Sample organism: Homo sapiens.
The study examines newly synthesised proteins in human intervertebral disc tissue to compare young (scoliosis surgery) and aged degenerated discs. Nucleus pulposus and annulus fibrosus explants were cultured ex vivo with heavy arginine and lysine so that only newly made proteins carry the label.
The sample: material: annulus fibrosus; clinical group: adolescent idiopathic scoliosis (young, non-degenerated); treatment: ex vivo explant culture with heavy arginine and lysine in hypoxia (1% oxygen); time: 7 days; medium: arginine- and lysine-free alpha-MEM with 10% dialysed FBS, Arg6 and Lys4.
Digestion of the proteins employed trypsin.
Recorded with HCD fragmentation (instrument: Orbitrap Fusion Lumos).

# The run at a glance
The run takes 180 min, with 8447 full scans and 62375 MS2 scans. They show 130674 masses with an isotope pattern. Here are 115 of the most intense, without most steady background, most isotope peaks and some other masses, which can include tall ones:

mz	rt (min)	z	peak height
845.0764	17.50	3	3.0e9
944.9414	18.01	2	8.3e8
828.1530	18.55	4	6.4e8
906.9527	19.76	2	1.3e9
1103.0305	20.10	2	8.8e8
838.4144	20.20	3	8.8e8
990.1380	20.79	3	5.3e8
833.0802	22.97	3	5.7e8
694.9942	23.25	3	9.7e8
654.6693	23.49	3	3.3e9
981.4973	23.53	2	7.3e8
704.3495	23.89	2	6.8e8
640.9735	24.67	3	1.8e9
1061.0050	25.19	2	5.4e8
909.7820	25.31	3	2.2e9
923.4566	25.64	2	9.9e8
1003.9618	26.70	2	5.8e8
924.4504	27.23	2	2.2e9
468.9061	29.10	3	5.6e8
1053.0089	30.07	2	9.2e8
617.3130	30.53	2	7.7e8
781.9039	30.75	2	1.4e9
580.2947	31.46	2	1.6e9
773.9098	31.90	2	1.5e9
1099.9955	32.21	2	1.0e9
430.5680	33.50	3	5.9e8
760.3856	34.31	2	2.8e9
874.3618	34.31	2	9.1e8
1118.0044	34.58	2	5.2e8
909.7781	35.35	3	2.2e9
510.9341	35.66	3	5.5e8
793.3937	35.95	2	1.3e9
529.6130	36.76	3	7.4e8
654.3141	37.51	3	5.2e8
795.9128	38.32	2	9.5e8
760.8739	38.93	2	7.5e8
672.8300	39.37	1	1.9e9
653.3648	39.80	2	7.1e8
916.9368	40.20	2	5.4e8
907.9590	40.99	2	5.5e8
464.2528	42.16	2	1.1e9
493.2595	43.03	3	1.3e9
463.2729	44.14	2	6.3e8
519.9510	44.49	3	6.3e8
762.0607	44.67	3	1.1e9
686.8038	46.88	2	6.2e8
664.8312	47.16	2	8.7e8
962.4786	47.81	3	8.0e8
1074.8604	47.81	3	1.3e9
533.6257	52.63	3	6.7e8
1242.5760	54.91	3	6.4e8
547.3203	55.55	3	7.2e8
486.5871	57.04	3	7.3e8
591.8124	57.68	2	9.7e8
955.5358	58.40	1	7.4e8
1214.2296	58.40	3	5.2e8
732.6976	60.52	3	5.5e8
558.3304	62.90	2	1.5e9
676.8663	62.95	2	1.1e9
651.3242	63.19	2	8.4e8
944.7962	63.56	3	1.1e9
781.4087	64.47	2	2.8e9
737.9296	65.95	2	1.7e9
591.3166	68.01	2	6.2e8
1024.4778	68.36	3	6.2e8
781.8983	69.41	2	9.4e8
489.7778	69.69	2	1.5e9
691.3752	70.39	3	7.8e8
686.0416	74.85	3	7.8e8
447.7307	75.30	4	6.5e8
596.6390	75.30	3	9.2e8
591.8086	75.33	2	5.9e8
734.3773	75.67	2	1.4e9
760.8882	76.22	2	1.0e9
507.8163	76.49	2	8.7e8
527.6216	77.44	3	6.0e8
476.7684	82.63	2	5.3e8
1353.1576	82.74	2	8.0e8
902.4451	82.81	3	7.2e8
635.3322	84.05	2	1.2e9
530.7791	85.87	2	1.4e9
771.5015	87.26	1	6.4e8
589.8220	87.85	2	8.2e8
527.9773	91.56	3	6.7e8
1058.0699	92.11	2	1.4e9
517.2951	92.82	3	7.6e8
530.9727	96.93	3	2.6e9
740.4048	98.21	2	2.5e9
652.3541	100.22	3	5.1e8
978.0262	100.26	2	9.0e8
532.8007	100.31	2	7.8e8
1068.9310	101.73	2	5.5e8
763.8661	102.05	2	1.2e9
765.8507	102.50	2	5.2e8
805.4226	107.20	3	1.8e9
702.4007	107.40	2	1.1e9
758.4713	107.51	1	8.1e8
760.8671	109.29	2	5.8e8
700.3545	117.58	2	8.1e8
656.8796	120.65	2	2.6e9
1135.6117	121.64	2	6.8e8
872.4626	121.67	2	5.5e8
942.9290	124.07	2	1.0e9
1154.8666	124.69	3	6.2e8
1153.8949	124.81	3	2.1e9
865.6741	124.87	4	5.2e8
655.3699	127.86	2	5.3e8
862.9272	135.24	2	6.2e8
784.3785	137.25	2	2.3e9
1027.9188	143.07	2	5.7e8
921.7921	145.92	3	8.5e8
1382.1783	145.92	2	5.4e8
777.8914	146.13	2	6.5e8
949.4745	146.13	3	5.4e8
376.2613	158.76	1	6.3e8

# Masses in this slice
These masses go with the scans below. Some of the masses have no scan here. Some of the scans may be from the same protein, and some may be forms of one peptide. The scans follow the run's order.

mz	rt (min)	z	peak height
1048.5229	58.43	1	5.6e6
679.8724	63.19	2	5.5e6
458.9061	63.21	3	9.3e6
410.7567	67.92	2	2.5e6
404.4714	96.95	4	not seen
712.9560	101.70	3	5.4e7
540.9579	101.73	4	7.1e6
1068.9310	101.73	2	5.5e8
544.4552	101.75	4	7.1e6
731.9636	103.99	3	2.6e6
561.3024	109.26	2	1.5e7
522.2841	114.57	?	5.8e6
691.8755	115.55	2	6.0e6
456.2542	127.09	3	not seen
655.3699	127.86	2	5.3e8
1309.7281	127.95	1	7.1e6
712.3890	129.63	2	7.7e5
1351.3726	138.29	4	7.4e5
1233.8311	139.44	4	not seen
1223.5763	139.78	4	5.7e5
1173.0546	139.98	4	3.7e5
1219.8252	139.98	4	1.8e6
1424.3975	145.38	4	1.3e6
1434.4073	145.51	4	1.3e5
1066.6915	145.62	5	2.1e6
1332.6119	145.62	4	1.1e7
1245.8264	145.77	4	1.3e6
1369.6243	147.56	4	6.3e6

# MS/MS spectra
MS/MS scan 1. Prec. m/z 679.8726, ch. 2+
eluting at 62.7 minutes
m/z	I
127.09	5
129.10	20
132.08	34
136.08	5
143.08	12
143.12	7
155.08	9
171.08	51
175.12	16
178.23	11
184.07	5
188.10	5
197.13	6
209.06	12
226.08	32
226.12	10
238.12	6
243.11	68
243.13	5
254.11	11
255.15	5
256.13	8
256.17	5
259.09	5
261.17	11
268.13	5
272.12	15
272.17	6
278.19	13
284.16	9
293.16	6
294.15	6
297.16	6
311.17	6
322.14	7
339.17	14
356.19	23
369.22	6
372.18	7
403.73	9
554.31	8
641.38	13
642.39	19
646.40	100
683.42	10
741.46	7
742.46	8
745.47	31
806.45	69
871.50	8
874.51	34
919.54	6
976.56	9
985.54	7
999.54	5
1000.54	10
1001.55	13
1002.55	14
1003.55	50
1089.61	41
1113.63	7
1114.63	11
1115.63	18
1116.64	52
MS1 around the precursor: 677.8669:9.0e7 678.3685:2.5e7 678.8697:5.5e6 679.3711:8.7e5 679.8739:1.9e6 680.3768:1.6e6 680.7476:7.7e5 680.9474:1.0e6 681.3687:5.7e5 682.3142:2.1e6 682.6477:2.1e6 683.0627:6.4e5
Likeliest peptide: NQLEEVPSALPR(+6) (99%)
Assigned peaks: 197.13 VP internal, 226.08 b_2-NH3, 238.12 PSA-H2O internal, 243.11 b_2, 243.13 LE internal, 256.13 PSA internal, 259.09 EE internal, 261.17 y_2-NH3, 278.19 y_2, 284.16 VPS internal, 339.17 b_3-NH3, 356.19 b_3, 369.22 PSAL internal, 372.18 LEE internal, 646.40 y_6, 745.47 y_7, 874.51 y_8, 985.54 y_9-H2O, 1003.55 y_9, 1116.64 y_10

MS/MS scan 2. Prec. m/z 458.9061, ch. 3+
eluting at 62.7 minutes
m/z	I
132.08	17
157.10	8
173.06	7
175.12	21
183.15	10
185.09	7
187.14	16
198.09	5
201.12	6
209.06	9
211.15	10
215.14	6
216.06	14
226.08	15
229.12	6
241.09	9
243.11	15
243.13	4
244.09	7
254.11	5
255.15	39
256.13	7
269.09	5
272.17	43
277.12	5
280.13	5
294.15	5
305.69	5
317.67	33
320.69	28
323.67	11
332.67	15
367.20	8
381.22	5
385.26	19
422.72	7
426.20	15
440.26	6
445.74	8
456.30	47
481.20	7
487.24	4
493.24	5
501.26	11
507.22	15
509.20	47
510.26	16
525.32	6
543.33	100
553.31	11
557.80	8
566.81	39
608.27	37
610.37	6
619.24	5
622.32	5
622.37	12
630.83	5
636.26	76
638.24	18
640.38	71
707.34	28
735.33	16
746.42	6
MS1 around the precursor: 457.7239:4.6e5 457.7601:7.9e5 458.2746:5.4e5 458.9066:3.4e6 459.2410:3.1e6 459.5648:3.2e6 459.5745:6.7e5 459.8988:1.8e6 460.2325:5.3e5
Likeliest peptide: NQLEEVPSALPR with a sodium ion in place of a proton (+21.982 Da); the site is not settled (90%)
Assigned peaks: 157.10 PS-CO internal, 175.12 y_1, 183.15 LP-CO internal, 185.09 PS internal, 201.12 EV-CO internal, 211.15 LP internal, 226.08 b_2-NH3, 229.12 EV internal, 243.11 b_2, 255.15 y_2-NH3, 256.13 PSA internal, 272.17 y_2, 320.69 y_6(2+), 385.26 y_3, 456.30 y_4, 501.26 y_9-H2O(2+), 507.22 b_4, 510.26 y_9(2+), 525.32 y_5-H2O, 543.33 y_5, 557.80 y_10-H2O(2+), 566.81 y_10(2+), 608.27 a_5, 619.24 b_5-NH3, 622.32 y_11-NH3(2+), 622.37 y_6-H2O, 630.83 y_11(2+), 636.26 b_5, 640.38 y_6, 707.34 a_6, 735.33 b_6

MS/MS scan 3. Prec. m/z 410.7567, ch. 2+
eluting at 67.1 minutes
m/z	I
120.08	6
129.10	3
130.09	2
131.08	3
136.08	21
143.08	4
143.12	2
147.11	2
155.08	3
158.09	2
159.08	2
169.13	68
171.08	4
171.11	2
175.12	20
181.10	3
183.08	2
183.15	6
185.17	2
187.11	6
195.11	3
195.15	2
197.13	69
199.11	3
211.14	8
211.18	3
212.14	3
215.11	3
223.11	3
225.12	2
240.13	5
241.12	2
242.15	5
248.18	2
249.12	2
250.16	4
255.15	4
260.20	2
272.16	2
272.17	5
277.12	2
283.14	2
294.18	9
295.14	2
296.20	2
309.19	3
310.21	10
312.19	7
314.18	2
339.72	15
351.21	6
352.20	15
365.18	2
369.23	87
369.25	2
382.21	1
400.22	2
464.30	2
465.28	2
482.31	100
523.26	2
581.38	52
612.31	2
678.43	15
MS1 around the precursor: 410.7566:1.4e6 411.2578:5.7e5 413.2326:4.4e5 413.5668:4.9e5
Likeliest peptide: (carb)-VPVIPPR (90%)
Assigned peaks: 143.08 b_1, 158.09 y_1-NH3, 169.13 PV-CO internal, 175.12 y_1, 183.15 IP-CO internal, 195.11 PP internal, 197.13 PV internal, 211.14 IP internal, 212.14 a_2, 240.13 b_2, 255.15 y_2-NH3, 272.17 y_2, 310.21 PVI internal, 339.72 y_6(2+), 351.21 y_3-H2O, 352.20 y_3-NH3, 369.23 y_3, 464.30 y_4-H2O, 465.28 y_4-NH3, 482.31 y_4, 581.38 y_5, 678.43 y_6

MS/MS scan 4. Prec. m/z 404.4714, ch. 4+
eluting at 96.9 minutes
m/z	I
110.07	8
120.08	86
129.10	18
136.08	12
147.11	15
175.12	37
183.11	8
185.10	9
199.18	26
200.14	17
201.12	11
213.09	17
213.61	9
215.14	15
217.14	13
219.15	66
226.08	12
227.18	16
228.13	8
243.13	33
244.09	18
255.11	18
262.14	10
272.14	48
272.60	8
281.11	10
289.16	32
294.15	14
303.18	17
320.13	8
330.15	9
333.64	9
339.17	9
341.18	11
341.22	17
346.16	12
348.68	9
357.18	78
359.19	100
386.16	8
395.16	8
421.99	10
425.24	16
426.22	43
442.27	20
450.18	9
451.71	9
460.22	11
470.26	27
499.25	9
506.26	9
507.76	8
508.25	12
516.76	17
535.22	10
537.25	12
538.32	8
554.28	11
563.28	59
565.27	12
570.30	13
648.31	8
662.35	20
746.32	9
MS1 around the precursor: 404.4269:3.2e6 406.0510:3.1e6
Likeliest peptide: LENLLLLDLQHNR with an aluminium ion in place of three protons (+23.958 Da); the site is not settled (90%)
Assigned peaks: 110.07 H immonium, 175.12 y_1, 213.61 y_3(2+), 215.14 a_2, 243.13 b_2, 272.14 y_2-NH3, 289.16 y_2, 339.17 b_3-H2O, 341.22 NLL internal, 357.18 b_3, 395.16 y_6-NH3(2+), 426.22 y_3, 442.27 a_4, 451.71 y_7-NH3(2+), 460.22 y_7(2+), 470.26 b_4, 507.76 y_8-H2O(2+), 508.25 y_8-NH3(2+), 516.76 y_8(2+), 537.25 y_4-NH3, 554.28 y_4

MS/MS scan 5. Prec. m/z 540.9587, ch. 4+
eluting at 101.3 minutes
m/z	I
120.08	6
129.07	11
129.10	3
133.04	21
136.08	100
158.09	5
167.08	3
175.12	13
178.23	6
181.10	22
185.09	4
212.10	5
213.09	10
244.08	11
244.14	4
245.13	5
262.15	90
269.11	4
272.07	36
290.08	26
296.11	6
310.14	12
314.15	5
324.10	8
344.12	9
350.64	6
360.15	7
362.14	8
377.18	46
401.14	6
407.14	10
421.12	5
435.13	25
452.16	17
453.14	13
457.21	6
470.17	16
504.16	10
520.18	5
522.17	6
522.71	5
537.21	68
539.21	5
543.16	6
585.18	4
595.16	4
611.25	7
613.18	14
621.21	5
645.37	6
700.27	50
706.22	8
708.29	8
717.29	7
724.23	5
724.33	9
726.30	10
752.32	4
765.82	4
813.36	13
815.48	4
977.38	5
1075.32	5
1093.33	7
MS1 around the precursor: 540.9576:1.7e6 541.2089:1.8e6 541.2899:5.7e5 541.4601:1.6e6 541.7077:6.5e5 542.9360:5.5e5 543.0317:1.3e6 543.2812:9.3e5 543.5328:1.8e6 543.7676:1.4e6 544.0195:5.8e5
Likeliest peptide: no peptide assigned

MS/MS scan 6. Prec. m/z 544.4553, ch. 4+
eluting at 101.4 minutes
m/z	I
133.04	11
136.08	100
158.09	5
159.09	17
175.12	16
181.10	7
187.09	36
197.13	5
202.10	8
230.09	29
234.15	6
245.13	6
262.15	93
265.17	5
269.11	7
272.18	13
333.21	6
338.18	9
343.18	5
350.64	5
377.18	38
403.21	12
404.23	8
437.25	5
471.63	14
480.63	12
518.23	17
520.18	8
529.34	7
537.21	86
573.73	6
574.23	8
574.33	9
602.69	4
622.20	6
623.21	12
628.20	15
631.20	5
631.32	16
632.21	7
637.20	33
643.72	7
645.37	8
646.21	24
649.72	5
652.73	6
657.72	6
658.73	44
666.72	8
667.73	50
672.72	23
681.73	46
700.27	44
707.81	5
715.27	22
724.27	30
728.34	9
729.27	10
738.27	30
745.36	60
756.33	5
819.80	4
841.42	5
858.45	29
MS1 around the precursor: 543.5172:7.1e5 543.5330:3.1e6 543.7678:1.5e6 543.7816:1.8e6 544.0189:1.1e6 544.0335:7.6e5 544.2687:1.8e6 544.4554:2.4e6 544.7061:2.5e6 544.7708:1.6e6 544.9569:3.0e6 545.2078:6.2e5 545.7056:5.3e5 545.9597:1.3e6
Likeliest peptide: EC(cam)YC(cam)PPDFPSALYC(cam)DSR with a calcium ion in place of two protons (+37.947 Da); the site is not settled (40%); alternatively another sequence or form (60%)
Assigned peaks: 133.04 C(cam) immonium, 136.08 Y immonium, 158.09 y_1-NH3, 175.12 y_1, 245.13 y_2-NH3, 262.15 y_2, 269.11 y_4(2+), 350.64 y_5(2+), 377.18 y_3, 520.18 y_4-NH3, 537.21 y_4, 700.27 y_5

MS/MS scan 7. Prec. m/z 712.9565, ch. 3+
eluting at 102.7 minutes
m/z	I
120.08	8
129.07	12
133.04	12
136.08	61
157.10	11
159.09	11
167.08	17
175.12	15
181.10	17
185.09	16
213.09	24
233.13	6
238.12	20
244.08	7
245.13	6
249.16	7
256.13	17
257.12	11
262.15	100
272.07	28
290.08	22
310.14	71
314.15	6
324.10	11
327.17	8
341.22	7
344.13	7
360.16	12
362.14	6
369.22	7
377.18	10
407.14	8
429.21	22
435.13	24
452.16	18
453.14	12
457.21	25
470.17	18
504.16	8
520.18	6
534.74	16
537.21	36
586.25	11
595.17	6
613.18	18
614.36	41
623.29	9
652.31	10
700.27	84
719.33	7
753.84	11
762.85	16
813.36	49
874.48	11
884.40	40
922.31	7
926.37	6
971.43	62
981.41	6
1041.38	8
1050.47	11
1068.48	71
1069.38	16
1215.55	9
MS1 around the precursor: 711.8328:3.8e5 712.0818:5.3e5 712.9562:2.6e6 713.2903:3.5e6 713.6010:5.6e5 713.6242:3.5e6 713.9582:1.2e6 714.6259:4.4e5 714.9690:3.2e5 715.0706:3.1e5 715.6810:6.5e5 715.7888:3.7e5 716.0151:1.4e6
Likeliest peptide: EC(cam)YC(cam)PPDFPSALYC(cam)DSR (99%)
Assigned peaks: 120.08 F immonium, 133.04 C(cam) immonium, 136.08 Y immonium, 157.10 PS-CO internal, 167.08 PS-H2O internal, 175.12 y_1, 185.09 PS internal, 213.09 PD internal, 238.12 PSA-H2O internal, 245.13 y_2-NH3, 256.13 PSA internal, 262.15 y_2, 272.07 b_2-H2O, 290.08 b_2, 310.14 PPD internal, 324.10 C(cam)Y internal, 360.16 y_3-NH3, 369.22 PSAL internal, 377.18 y_3, 435.13 b_3-H2O, 453.14 b_3, 457.21 PPDF internal, 470.17 C(cam)PPD internal, 520.18 y_4-NH3, 534.74 y_9(2+), 537.21 y_4, 595.17 b_4-H2O, 613.18 b_4, 700.27 y_5, 753.84 y_13-H2O(2+), 762.85 y_13(2+), 813.36 y_6, 884.40 y_7, 922.31 b_7, 971.43 y_8, 1041.38 a_8, 1050.47 y_9-H2O, 1068.48 y_9, 1069.38 b_8, 1215.55 y_10

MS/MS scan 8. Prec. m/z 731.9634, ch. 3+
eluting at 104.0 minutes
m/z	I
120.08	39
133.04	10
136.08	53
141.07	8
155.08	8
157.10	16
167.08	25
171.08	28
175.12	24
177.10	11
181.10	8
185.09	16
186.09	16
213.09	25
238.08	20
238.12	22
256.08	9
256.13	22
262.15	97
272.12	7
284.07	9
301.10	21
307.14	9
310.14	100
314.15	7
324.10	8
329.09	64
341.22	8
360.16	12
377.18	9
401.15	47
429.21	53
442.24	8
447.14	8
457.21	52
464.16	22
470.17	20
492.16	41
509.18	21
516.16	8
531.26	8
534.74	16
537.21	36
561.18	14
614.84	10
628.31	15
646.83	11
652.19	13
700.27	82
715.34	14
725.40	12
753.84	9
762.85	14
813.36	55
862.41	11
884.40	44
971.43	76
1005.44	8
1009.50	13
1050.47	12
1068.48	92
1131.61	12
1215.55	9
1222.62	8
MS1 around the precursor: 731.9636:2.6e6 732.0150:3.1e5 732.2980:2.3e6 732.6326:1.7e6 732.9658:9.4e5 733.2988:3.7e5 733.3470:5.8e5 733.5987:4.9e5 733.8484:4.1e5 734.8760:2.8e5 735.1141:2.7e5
Likeliest peptide: E(cam)C(cam)YC(cam)PPDFPSALYC(cam)DSR (40%); alternatively (cam)-EC(cam)YC(cam)PPDFPSALYC(cam)DSR (35%); alternatively another sequence or form (25%)
Assigned peaks under the best match: 120.08 F immonium, 133.04 C(cam) immonium, 136.08 Y immonium, 157.10 PS-CO internal, 167.08 PS-H2O internal, 175.12 y_1, 185.09 PS internal, 213.09 PD internal, 238.12 PSA-H2O internal, 256.13 PSA internal, 262.15 y_2, 310.14 PPD internal, 324.10 C(cam)Y internal, 329.09 b_2-H2O, 360.16 y_3-NH3, 377.18 y_3, 457.21 PPDF internal, 470.17 C(cam)PPD internal, 492.16 b_3-H2O, 534.74 y_9(2+), 537.21 y_4, 652.19 b_4-H2O, 700.27 y_5, 753.84 y_13-H2O(2+), 762.85 y_13(2+), 813.36 y_6, 884.40 y_7, 971.43 y_8, 1050.47 y_9-H2O, 1068.48 y_9, 1215.55 y_10

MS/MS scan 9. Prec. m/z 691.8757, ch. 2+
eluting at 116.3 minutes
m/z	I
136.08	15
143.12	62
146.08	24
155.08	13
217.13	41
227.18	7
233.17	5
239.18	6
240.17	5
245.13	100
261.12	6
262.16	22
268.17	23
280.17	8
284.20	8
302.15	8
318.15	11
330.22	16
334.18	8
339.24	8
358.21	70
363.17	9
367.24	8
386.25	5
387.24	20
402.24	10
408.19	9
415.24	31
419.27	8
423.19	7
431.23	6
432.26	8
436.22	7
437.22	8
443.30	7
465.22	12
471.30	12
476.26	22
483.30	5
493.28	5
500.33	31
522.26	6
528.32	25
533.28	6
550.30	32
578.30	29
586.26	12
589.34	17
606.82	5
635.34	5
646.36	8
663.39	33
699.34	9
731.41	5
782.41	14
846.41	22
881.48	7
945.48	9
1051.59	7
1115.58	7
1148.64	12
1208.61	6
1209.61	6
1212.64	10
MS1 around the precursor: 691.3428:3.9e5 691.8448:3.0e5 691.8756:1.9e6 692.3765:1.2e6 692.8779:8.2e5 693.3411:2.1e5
Likeliest peptide: (cam)-LPGLVFLYM(ox)EK (70%); alternatively another sequence or form (30%)
Assigned peaks: 136.08 Y immonium, 143.12 a_1, 240.17 a_2, 268.17 b_2, 423.19 y_3, 522.26 y_4-CH4SO, 586.26 y_4, 606.82 y_10(2+), 635.34 y_5-CH4SO, 699.34 y_5, 782.41 y_6-CH4SO, 846.41 y_6, 881.48 y_7-CH4SO, 945.48 y_7, 1051.59 y_9-CH4SO, 1115.58 y_9, 1148.64 y_10-CH4SO, 1212.64 y_10

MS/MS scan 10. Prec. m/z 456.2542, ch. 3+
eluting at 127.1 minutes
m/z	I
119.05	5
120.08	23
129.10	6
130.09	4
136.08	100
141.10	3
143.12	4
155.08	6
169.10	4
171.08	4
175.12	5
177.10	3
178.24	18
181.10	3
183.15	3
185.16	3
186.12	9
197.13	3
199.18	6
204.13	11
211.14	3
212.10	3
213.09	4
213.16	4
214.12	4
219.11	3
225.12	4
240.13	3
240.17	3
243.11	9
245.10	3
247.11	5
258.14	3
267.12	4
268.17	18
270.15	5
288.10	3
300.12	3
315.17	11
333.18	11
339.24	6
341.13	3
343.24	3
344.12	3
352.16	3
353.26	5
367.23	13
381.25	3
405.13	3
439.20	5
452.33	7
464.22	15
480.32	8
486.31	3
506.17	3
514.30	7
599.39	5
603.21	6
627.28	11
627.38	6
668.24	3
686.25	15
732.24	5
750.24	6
Likeliest peptide: LPGLVFLYME(cam)K (70%); alternatively another sequence or form (30%)
Assigned peaks: 120.08 F immonium, 129.10 y_1-H2O, 130.09 y_1-NH3, 136.08 Y immonium, 155.08 PG internal, 183.15 a_2, 185.16 LV-CO internal, 211.14 b_2, 213.16 LV internal, 240.17 a_3, 268.17 b_3, 315.17 y_2-H2O, 333.18 y_2, 353.26 a_4, 367.23 PGLV internal, 381.25 b_4, 452.33 a_5, 464.22 y_3, 480.32 b_5, 514.30 PGLVF internal, 599.39 a_6, 627.28 y_4, 627.38 b_6

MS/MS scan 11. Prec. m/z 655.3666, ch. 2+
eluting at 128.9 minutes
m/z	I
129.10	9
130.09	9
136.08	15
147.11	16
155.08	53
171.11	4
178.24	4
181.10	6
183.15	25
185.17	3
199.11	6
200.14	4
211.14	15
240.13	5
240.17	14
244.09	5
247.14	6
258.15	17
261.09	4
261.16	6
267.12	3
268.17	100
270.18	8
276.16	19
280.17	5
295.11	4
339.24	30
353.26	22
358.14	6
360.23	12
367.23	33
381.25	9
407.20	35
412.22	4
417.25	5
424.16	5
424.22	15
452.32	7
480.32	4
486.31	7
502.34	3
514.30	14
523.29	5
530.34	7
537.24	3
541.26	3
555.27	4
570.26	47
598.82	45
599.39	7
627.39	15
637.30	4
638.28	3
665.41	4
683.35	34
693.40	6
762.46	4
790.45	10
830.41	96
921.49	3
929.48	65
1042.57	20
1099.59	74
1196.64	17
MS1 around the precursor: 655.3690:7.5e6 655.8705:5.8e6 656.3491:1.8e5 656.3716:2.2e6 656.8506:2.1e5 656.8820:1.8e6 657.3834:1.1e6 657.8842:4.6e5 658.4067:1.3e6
Likeliest peptide: LPGLVFLYMEK (99%)
Assigned peaks: 129.10 y_1-H2O, 130.09 y_1-NH3, 136.08 Y immonium, 147.11 y_1, 155.08 PG internal, 171.11 GL internal, 183.15 a_2, 211.14 b_2, 240.17 a_3, 247.14 VF internal, 258.15 y_2-H2O, 261.09 ME internal, 261.16 FL internal, 267.12 YM-CO internal, 268.17 b_3, 270.18 GLV internal, 276.16 y_2, 295.11 YM internal, 353.26 a_4, 360.23 LVF internal, 367.23 PGLV internal, 381.25 b_4, 407.20 y_3, 417.25 GLVF internal, 424.16 YME internal, 424.22 FLY internal, 452.32 a_5, 480.32 b_5, 514.30 PGLVF internal, 523.29 VFLY internal, 537.24 LYME internal, 555.27 FLYM internal, 570.26 y_4, 598.82 y_10(2+), 599.39 a_6, 627.39 b_6, 683.35 y_5, 830.41 y_6, 929.48 y_7, 1042.57 y_8, 1099.59 y_9, 1196.64 y_10

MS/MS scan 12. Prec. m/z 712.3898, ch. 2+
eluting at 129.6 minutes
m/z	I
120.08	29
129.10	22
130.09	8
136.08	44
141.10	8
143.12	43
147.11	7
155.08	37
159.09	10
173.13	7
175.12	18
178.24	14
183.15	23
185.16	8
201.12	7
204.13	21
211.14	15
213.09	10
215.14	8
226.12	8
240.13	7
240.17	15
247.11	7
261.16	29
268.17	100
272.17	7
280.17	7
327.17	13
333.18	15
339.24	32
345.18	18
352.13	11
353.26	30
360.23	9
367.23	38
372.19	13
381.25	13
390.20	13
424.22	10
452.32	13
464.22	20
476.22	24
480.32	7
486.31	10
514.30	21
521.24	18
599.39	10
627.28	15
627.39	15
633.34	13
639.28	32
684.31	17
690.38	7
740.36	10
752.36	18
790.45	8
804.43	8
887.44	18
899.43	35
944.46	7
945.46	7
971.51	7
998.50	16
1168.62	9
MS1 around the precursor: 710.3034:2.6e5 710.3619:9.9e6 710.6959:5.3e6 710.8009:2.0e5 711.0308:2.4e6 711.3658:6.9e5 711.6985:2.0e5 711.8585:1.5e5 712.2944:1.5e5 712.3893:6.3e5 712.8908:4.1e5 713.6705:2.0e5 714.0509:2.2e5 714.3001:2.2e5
Against scan 11, this peptide measures about 114.05 Da heavier. Shared peaks include scan 11's b_2, b_3, b_4, b_5 and b_6. Shifted by that mass: that scan's y_1 to 261.16 (y_2 here), y_2 to 390.20 (y_3 here), y_3 to 521.24 (y_4 here), y_4 to 684.31 (y_5 here), y_6 to 944.46 (y_7 here).
Likeliest peptide: LPGLVFLYMEKN (99%)
Assigned peaks: 120.08 F immonium, 136.08 Y immonium, 183.15 a_2, 211.14 b_2, 240.17 a_3, 261.16 y_2, 268.17 b_3, 353.26 a_4, 360.23 LVF internal, 367.23 PGLV internal, 372.19 y_3-H2O, 381.25 b_4, 390.20 y_3, 424.22 FLY internal, 452.32 a_5, 464.22 y_7-NH3(2+), 480.32 b_5, 514.30 PGLVF internal, 521.24 y_4, 599.39 a_6, 627.39 b_6, 684.31 y_5, 944.46 y_7, 945.46 y_7 13C

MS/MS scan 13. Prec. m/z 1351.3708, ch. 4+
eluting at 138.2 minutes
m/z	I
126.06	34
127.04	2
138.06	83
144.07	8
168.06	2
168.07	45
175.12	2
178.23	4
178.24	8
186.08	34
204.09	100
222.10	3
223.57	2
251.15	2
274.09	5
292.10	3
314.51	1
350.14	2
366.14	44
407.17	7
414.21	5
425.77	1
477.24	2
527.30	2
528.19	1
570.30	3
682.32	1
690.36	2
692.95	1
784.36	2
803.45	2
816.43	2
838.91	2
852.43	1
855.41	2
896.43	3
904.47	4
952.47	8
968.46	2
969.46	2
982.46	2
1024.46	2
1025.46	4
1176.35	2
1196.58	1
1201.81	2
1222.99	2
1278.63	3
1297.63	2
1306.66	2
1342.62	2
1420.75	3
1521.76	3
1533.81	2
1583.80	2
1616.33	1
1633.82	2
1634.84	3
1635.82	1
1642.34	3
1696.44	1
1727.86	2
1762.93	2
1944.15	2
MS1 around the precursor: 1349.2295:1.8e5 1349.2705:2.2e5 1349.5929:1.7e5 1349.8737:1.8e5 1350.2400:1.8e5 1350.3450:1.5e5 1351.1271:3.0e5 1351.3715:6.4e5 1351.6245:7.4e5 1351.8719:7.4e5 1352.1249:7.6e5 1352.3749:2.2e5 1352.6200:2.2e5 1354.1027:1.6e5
Likeliest peptide: no confident match

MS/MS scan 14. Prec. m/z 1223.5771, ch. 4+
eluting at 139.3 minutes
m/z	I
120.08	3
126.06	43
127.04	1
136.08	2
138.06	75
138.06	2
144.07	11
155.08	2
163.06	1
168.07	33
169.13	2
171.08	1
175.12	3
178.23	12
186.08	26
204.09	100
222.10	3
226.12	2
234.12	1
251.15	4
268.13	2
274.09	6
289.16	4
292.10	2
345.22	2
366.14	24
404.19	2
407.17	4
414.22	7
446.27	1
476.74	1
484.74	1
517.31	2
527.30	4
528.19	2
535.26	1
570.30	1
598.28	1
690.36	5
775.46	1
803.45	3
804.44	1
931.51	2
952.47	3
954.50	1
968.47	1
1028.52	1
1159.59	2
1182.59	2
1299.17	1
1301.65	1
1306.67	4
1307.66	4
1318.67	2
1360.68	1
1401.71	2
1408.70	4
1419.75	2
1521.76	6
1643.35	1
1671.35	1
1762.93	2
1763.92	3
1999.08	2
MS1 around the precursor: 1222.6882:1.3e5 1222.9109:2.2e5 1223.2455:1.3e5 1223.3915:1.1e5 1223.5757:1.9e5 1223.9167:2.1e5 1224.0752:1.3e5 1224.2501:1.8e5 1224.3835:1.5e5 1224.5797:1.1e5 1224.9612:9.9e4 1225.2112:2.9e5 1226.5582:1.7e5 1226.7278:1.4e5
Likeliest peptide: unknown

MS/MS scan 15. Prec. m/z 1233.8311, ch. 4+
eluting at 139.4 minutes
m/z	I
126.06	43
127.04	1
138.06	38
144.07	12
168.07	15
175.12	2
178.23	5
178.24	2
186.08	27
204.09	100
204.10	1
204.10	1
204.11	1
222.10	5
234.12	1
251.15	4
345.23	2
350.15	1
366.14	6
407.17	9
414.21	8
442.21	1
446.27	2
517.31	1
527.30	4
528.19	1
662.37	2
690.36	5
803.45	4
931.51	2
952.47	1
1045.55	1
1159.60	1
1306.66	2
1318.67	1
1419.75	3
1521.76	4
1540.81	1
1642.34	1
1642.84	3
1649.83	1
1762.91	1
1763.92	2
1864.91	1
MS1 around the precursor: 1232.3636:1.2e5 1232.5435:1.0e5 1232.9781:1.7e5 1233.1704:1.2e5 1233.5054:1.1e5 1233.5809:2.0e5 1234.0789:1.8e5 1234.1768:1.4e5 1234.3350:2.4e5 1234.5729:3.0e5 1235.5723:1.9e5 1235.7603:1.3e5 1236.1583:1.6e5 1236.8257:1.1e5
Likeliest peptide: IHYLYLQNNFITELPVESFQNATGLR with an N-glycan of about 1851 Da, composition not settled, taking the precursor as the M+1 isotope peak (90%)
Assigned peaks: 138.06 ox HexNAc fragment, 144.07 ox HexNAc fragment, 168.07 ox HexNAc-2H2O, 175.12 y_1, 186.08 ox HexNAc-H2O, 204.09 ox HexNAc, 251.15 b_2, 345.23 y_3, 366.14 ox HexHexNAc, 414.21 b_3, 446.27 y_4, 517.31 y_5, 527.30 b_4, 528.19 ox Hex2HexNAc, 662.37 a_5, 690.36 b_5, 803.45 b_6, 931.51 b_7, 1045.55 b_8, 1159.60 b_9, 1306.66 b_10, 1318.67 y_12, 1419.75 b_11, 1540.81 Y0(2+), 1642.34 Y1(2+), 1642.84 Y1(2+) 13C, 1649.83 b_13, 1762.91 b_14, 1763.92 b_14 13C

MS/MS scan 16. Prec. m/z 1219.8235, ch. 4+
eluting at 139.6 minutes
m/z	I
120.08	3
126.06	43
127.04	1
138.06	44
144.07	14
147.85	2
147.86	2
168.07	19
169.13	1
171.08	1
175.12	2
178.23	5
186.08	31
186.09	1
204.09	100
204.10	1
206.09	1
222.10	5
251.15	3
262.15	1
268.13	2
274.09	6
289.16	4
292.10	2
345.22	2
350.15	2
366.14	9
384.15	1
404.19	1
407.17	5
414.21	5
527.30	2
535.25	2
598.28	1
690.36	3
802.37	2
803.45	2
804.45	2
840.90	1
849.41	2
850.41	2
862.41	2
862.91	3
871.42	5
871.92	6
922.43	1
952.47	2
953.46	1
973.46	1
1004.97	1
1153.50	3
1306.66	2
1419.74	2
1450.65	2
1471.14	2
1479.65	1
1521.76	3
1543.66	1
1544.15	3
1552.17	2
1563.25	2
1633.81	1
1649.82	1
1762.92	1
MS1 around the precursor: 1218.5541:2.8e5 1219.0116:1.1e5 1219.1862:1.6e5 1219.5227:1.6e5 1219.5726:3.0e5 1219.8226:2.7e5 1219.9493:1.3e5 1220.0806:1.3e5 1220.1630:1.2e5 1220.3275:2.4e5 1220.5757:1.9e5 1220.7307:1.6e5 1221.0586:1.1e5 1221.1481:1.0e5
Likeliest peptide: unknown

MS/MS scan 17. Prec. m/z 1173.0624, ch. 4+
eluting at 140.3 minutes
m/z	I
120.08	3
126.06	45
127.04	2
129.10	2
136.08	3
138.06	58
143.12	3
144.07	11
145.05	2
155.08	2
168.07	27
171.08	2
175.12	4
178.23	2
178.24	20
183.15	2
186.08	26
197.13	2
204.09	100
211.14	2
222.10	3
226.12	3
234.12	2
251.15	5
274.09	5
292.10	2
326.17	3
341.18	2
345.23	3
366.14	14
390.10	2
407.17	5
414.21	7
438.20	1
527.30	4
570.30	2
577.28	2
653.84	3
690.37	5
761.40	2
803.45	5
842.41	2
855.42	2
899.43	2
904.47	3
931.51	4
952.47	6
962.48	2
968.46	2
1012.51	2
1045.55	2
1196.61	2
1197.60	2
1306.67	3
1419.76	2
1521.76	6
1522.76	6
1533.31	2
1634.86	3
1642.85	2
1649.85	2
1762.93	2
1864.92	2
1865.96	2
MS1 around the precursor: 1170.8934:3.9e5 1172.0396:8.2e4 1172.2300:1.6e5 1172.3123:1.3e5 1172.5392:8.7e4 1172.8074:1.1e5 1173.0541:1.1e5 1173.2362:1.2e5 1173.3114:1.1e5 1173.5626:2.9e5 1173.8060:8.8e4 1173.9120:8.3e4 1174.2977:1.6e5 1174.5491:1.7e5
Likeliest peptide: unidentified

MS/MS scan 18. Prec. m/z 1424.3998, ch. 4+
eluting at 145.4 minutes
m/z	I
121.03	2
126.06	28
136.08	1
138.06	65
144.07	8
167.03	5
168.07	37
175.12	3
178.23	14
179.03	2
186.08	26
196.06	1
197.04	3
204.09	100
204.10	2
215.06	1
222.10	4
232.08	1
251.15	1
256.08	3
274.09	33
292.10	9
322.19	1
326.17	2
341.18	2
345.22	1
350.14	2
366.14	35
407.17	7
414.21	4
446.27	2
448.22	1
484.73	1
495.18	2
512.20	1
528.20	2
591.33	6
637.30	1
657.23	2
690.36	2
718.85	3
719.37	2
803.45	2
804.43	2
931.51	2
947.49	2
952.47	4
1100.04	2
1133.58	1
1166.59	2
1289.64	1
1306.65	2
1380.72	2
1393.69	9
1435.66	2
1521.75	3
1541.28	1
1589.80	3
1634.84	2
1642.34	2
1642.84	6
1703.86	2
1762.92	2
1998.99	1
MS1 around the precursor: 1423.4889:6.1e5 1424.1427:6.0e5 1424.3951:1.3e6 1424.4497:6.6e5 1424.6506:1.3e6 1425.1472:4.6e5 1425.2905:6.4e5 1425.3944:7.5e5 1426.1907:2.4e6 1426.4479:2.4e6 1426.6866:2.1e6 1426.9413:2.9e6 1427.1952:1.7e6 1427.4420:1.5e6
Likeliest peptide: none found

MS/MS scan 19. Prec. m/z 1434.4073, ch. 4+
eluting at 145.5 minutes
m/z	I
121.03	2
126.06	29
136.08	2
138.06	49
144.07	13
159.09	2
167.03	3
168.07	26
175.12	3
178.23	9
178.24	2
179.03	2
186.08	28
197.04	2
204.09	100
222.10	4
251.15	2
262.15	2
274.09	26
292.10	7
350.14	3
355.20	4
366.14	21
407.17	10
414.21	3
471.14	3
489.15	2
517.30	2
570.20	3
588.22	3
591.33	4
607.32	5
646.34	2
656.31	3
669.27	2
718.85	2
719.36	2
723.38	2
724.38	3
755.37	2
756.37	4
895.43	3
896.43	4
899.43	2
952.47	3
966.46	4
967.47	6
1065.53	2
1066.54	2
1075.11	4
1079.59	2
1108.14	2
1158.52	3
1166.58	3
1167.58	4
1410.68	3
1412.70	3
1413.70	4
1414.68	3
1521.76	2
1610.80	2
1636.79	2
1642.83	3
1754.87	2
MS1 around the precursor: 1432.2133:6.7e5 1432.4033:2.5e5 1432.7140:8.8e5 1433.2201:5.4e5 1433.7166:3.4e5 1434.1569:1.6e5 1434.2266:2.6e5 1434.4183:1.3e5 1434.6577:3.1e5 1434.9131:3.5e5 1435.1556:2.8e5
Likeliest peptide: unknown

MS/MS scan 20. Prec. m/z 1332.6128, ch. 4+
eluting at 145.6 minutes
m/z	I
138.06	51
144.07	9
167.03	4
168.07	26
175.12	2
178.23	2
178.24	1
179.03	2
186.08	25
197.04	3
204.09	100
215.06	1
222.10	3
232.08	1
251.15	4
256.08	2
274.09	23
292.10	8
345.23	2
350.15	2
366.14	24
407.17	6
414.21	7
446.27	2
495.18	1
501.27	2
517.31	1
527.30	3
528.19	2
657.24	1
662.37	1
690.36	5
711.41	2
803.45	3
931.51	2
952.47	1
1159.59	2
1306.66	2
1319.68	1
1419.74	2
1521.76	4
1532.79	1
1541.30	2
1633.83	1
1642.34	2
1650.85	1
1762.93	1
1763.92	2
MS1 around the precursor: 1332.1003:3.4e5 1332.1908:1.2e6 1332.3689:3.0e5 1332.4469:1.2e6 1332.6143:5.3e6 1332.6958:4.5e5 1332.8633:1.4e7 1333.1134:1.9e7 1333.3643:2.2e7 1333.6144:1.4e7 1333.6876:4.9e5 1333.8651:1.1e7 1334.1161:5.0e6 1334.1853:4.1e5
Likeliest peptide: unidentified

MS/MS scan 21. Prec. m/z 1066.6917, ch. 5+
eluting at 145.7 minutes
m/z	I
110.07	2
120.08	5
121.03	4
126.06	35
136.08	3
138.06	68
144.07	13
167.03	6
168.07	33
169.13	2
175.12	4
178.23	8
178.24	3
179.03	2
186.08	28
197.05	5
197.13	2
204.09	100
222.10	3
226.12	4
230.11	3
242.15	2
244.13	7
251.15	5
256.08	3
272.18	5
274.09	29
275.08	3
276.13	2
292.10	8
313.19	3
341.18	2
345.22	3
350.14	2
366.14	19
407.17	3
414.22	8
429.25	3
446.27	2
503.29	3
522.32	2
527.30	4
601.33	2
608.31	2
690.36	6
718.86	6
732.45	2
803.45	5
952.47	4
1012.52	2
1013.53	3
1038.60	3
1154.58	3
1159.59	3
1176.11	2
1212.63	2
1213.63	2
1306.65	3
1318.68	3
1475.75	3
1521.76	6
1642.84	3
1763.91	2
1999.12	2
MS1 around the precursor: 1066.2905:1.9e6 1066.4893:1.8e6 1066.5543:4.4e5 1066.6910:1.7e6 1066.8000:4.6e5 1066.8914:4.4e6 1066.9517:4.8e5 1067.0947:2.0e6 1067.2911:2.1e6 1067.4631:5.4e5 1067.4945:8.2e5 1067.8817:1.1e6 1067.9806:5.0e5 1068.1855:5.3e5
Likeliest peptide: no reliable match

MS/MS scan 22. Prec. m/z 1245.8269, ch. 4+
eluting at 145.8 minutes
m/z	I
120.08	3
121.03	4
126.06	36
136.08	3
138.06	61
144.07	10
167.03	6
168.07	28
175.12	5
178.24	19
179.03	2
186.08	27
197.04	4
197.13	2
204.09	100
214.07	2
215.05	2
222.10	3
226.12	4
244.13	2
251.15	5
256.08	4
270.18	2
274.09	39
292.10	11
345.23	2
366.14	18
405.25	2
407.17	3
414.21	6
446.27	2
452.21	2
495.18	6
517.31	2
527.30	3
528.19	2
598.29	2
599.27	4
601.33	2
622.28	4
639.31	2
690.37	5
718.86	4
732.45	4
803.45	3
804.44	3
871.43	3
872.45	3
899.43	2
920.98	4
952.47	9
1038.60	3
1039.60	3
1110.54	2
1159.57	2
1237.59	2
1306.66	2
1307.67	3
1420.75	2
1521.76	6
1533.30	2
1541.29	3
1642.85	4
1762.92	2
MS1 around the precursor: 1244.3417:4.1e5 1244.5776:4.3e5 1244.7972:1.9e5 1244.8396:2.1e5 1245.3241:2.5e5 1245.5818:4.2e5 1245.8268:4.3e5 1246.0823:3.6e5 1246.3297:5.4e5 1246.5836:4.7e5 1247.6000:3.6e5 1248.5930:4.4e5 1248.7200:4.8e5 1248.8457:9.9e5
Likeliest peptide: none found

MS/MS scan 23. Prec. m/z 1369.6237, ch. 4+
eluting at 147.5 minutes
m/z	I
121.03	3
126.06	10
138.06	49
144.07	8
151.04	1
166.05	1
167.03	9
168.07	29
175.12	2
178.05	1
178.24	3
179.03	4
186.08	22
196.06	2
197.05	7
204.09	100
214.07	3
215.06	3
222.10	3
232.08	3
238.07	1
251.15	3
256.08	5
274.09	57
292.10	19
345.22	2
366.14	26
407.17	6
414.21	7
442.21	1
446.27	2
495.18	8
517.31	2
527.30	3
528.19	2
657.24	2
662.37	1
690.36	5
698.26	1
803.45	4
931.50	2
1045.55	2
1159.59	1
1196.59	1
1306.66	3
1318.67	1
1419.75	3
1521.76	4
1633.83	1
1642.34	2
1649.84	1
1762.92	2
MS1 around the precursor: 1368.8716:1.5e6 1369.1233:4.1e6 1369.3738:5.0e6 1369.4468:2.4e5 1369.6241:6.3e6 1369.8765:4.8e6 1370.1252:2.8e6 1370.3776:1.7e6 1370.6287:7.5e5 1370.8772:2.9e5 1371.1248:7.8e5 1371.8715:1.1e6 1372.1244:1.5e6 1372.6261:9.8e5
Likeliest peptide: unknown

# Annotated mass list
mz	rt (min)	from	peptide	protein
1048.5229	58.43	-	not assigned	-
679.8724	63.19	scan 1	NQLEEVPSALPR(+6)	PRELP
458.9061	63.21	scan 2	NQLEEVPSALPR, carrying a sodium ion in place of a proton (+21.982 Da) at an undetermined site	PRELP
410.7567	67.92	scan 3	(carb)-VPVIPPR	PRELP
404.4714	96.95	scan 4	LENLLLLDLQHNR and an aluminium ion in place of three protons (+23.958 Da), position not fixed by the fragments	PRELP
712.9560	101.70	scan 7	EC(cam)YC(cam)PPDFPSALYC(cam)DSR	PRELP
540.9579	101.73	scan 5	not assigned	-
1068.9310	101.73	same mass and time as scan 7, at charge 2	EC(cam)YC(cam)PPDFPSALYC(cam)DSR	PRELP
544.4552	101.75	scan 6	EC(cam)YC(cam)PPDFPSALYC(cam)DSR plus a calcium ion in place of two protons (+37.947 Da), site not determined (only a guess)	PRELP, if the peptide is right
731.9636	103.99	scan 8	E(cam)C(cam)YC(cam)PPDFPSALYC(cam)DSR (only a guess)	PRELP, if the peptide is right
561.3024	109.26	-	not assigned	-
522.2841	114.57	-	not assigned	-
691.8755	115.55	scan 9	(cam)-LPGLVFLYM(ox)EK (uncertain)	PRELP, if the peptide is right
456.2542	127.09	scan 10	LPGLVFLYME(cam)K (uncertain)	PRELP, if the peptide is right
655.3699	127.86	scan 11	LPGLVFLYMEK	PRELP
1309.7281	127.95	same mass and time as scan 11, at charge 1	LPGLVFLYMEK	PRELP
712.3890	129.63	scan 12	LPGLVFLYMEKN	PRELP
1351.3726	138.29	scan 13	not assigned	-
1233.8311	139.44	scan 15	IHYLYLQNNFITELPVESFQNATGLR with an N-glycan of about 1851 Da, composition not settled, taking the precursor as the M+1 isotope peak	PRELP
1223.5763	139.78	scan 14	not assigned	-
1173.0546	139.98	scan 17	not assigned	-
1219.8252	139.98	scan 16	not assigned	-
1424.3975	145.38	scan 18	not assigned	-
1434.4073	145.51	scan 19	not assigned	-
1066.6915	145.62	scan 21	not assigned	-
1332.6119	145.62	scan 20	not assigned	-
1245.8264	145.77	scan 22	not assigned	-
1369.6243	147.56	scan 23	not assigned	-

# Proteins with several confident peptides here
- Scans 1, 2, 3, 4, 7, 11, 12 and 15: 7 peptides of Prolargin (PRELP, P51888). These scans cover residues 76-92, 97-129, 149-171 and 194-206 of its 382 residues. Scans 6, 8, 9 and 10 may belong here too.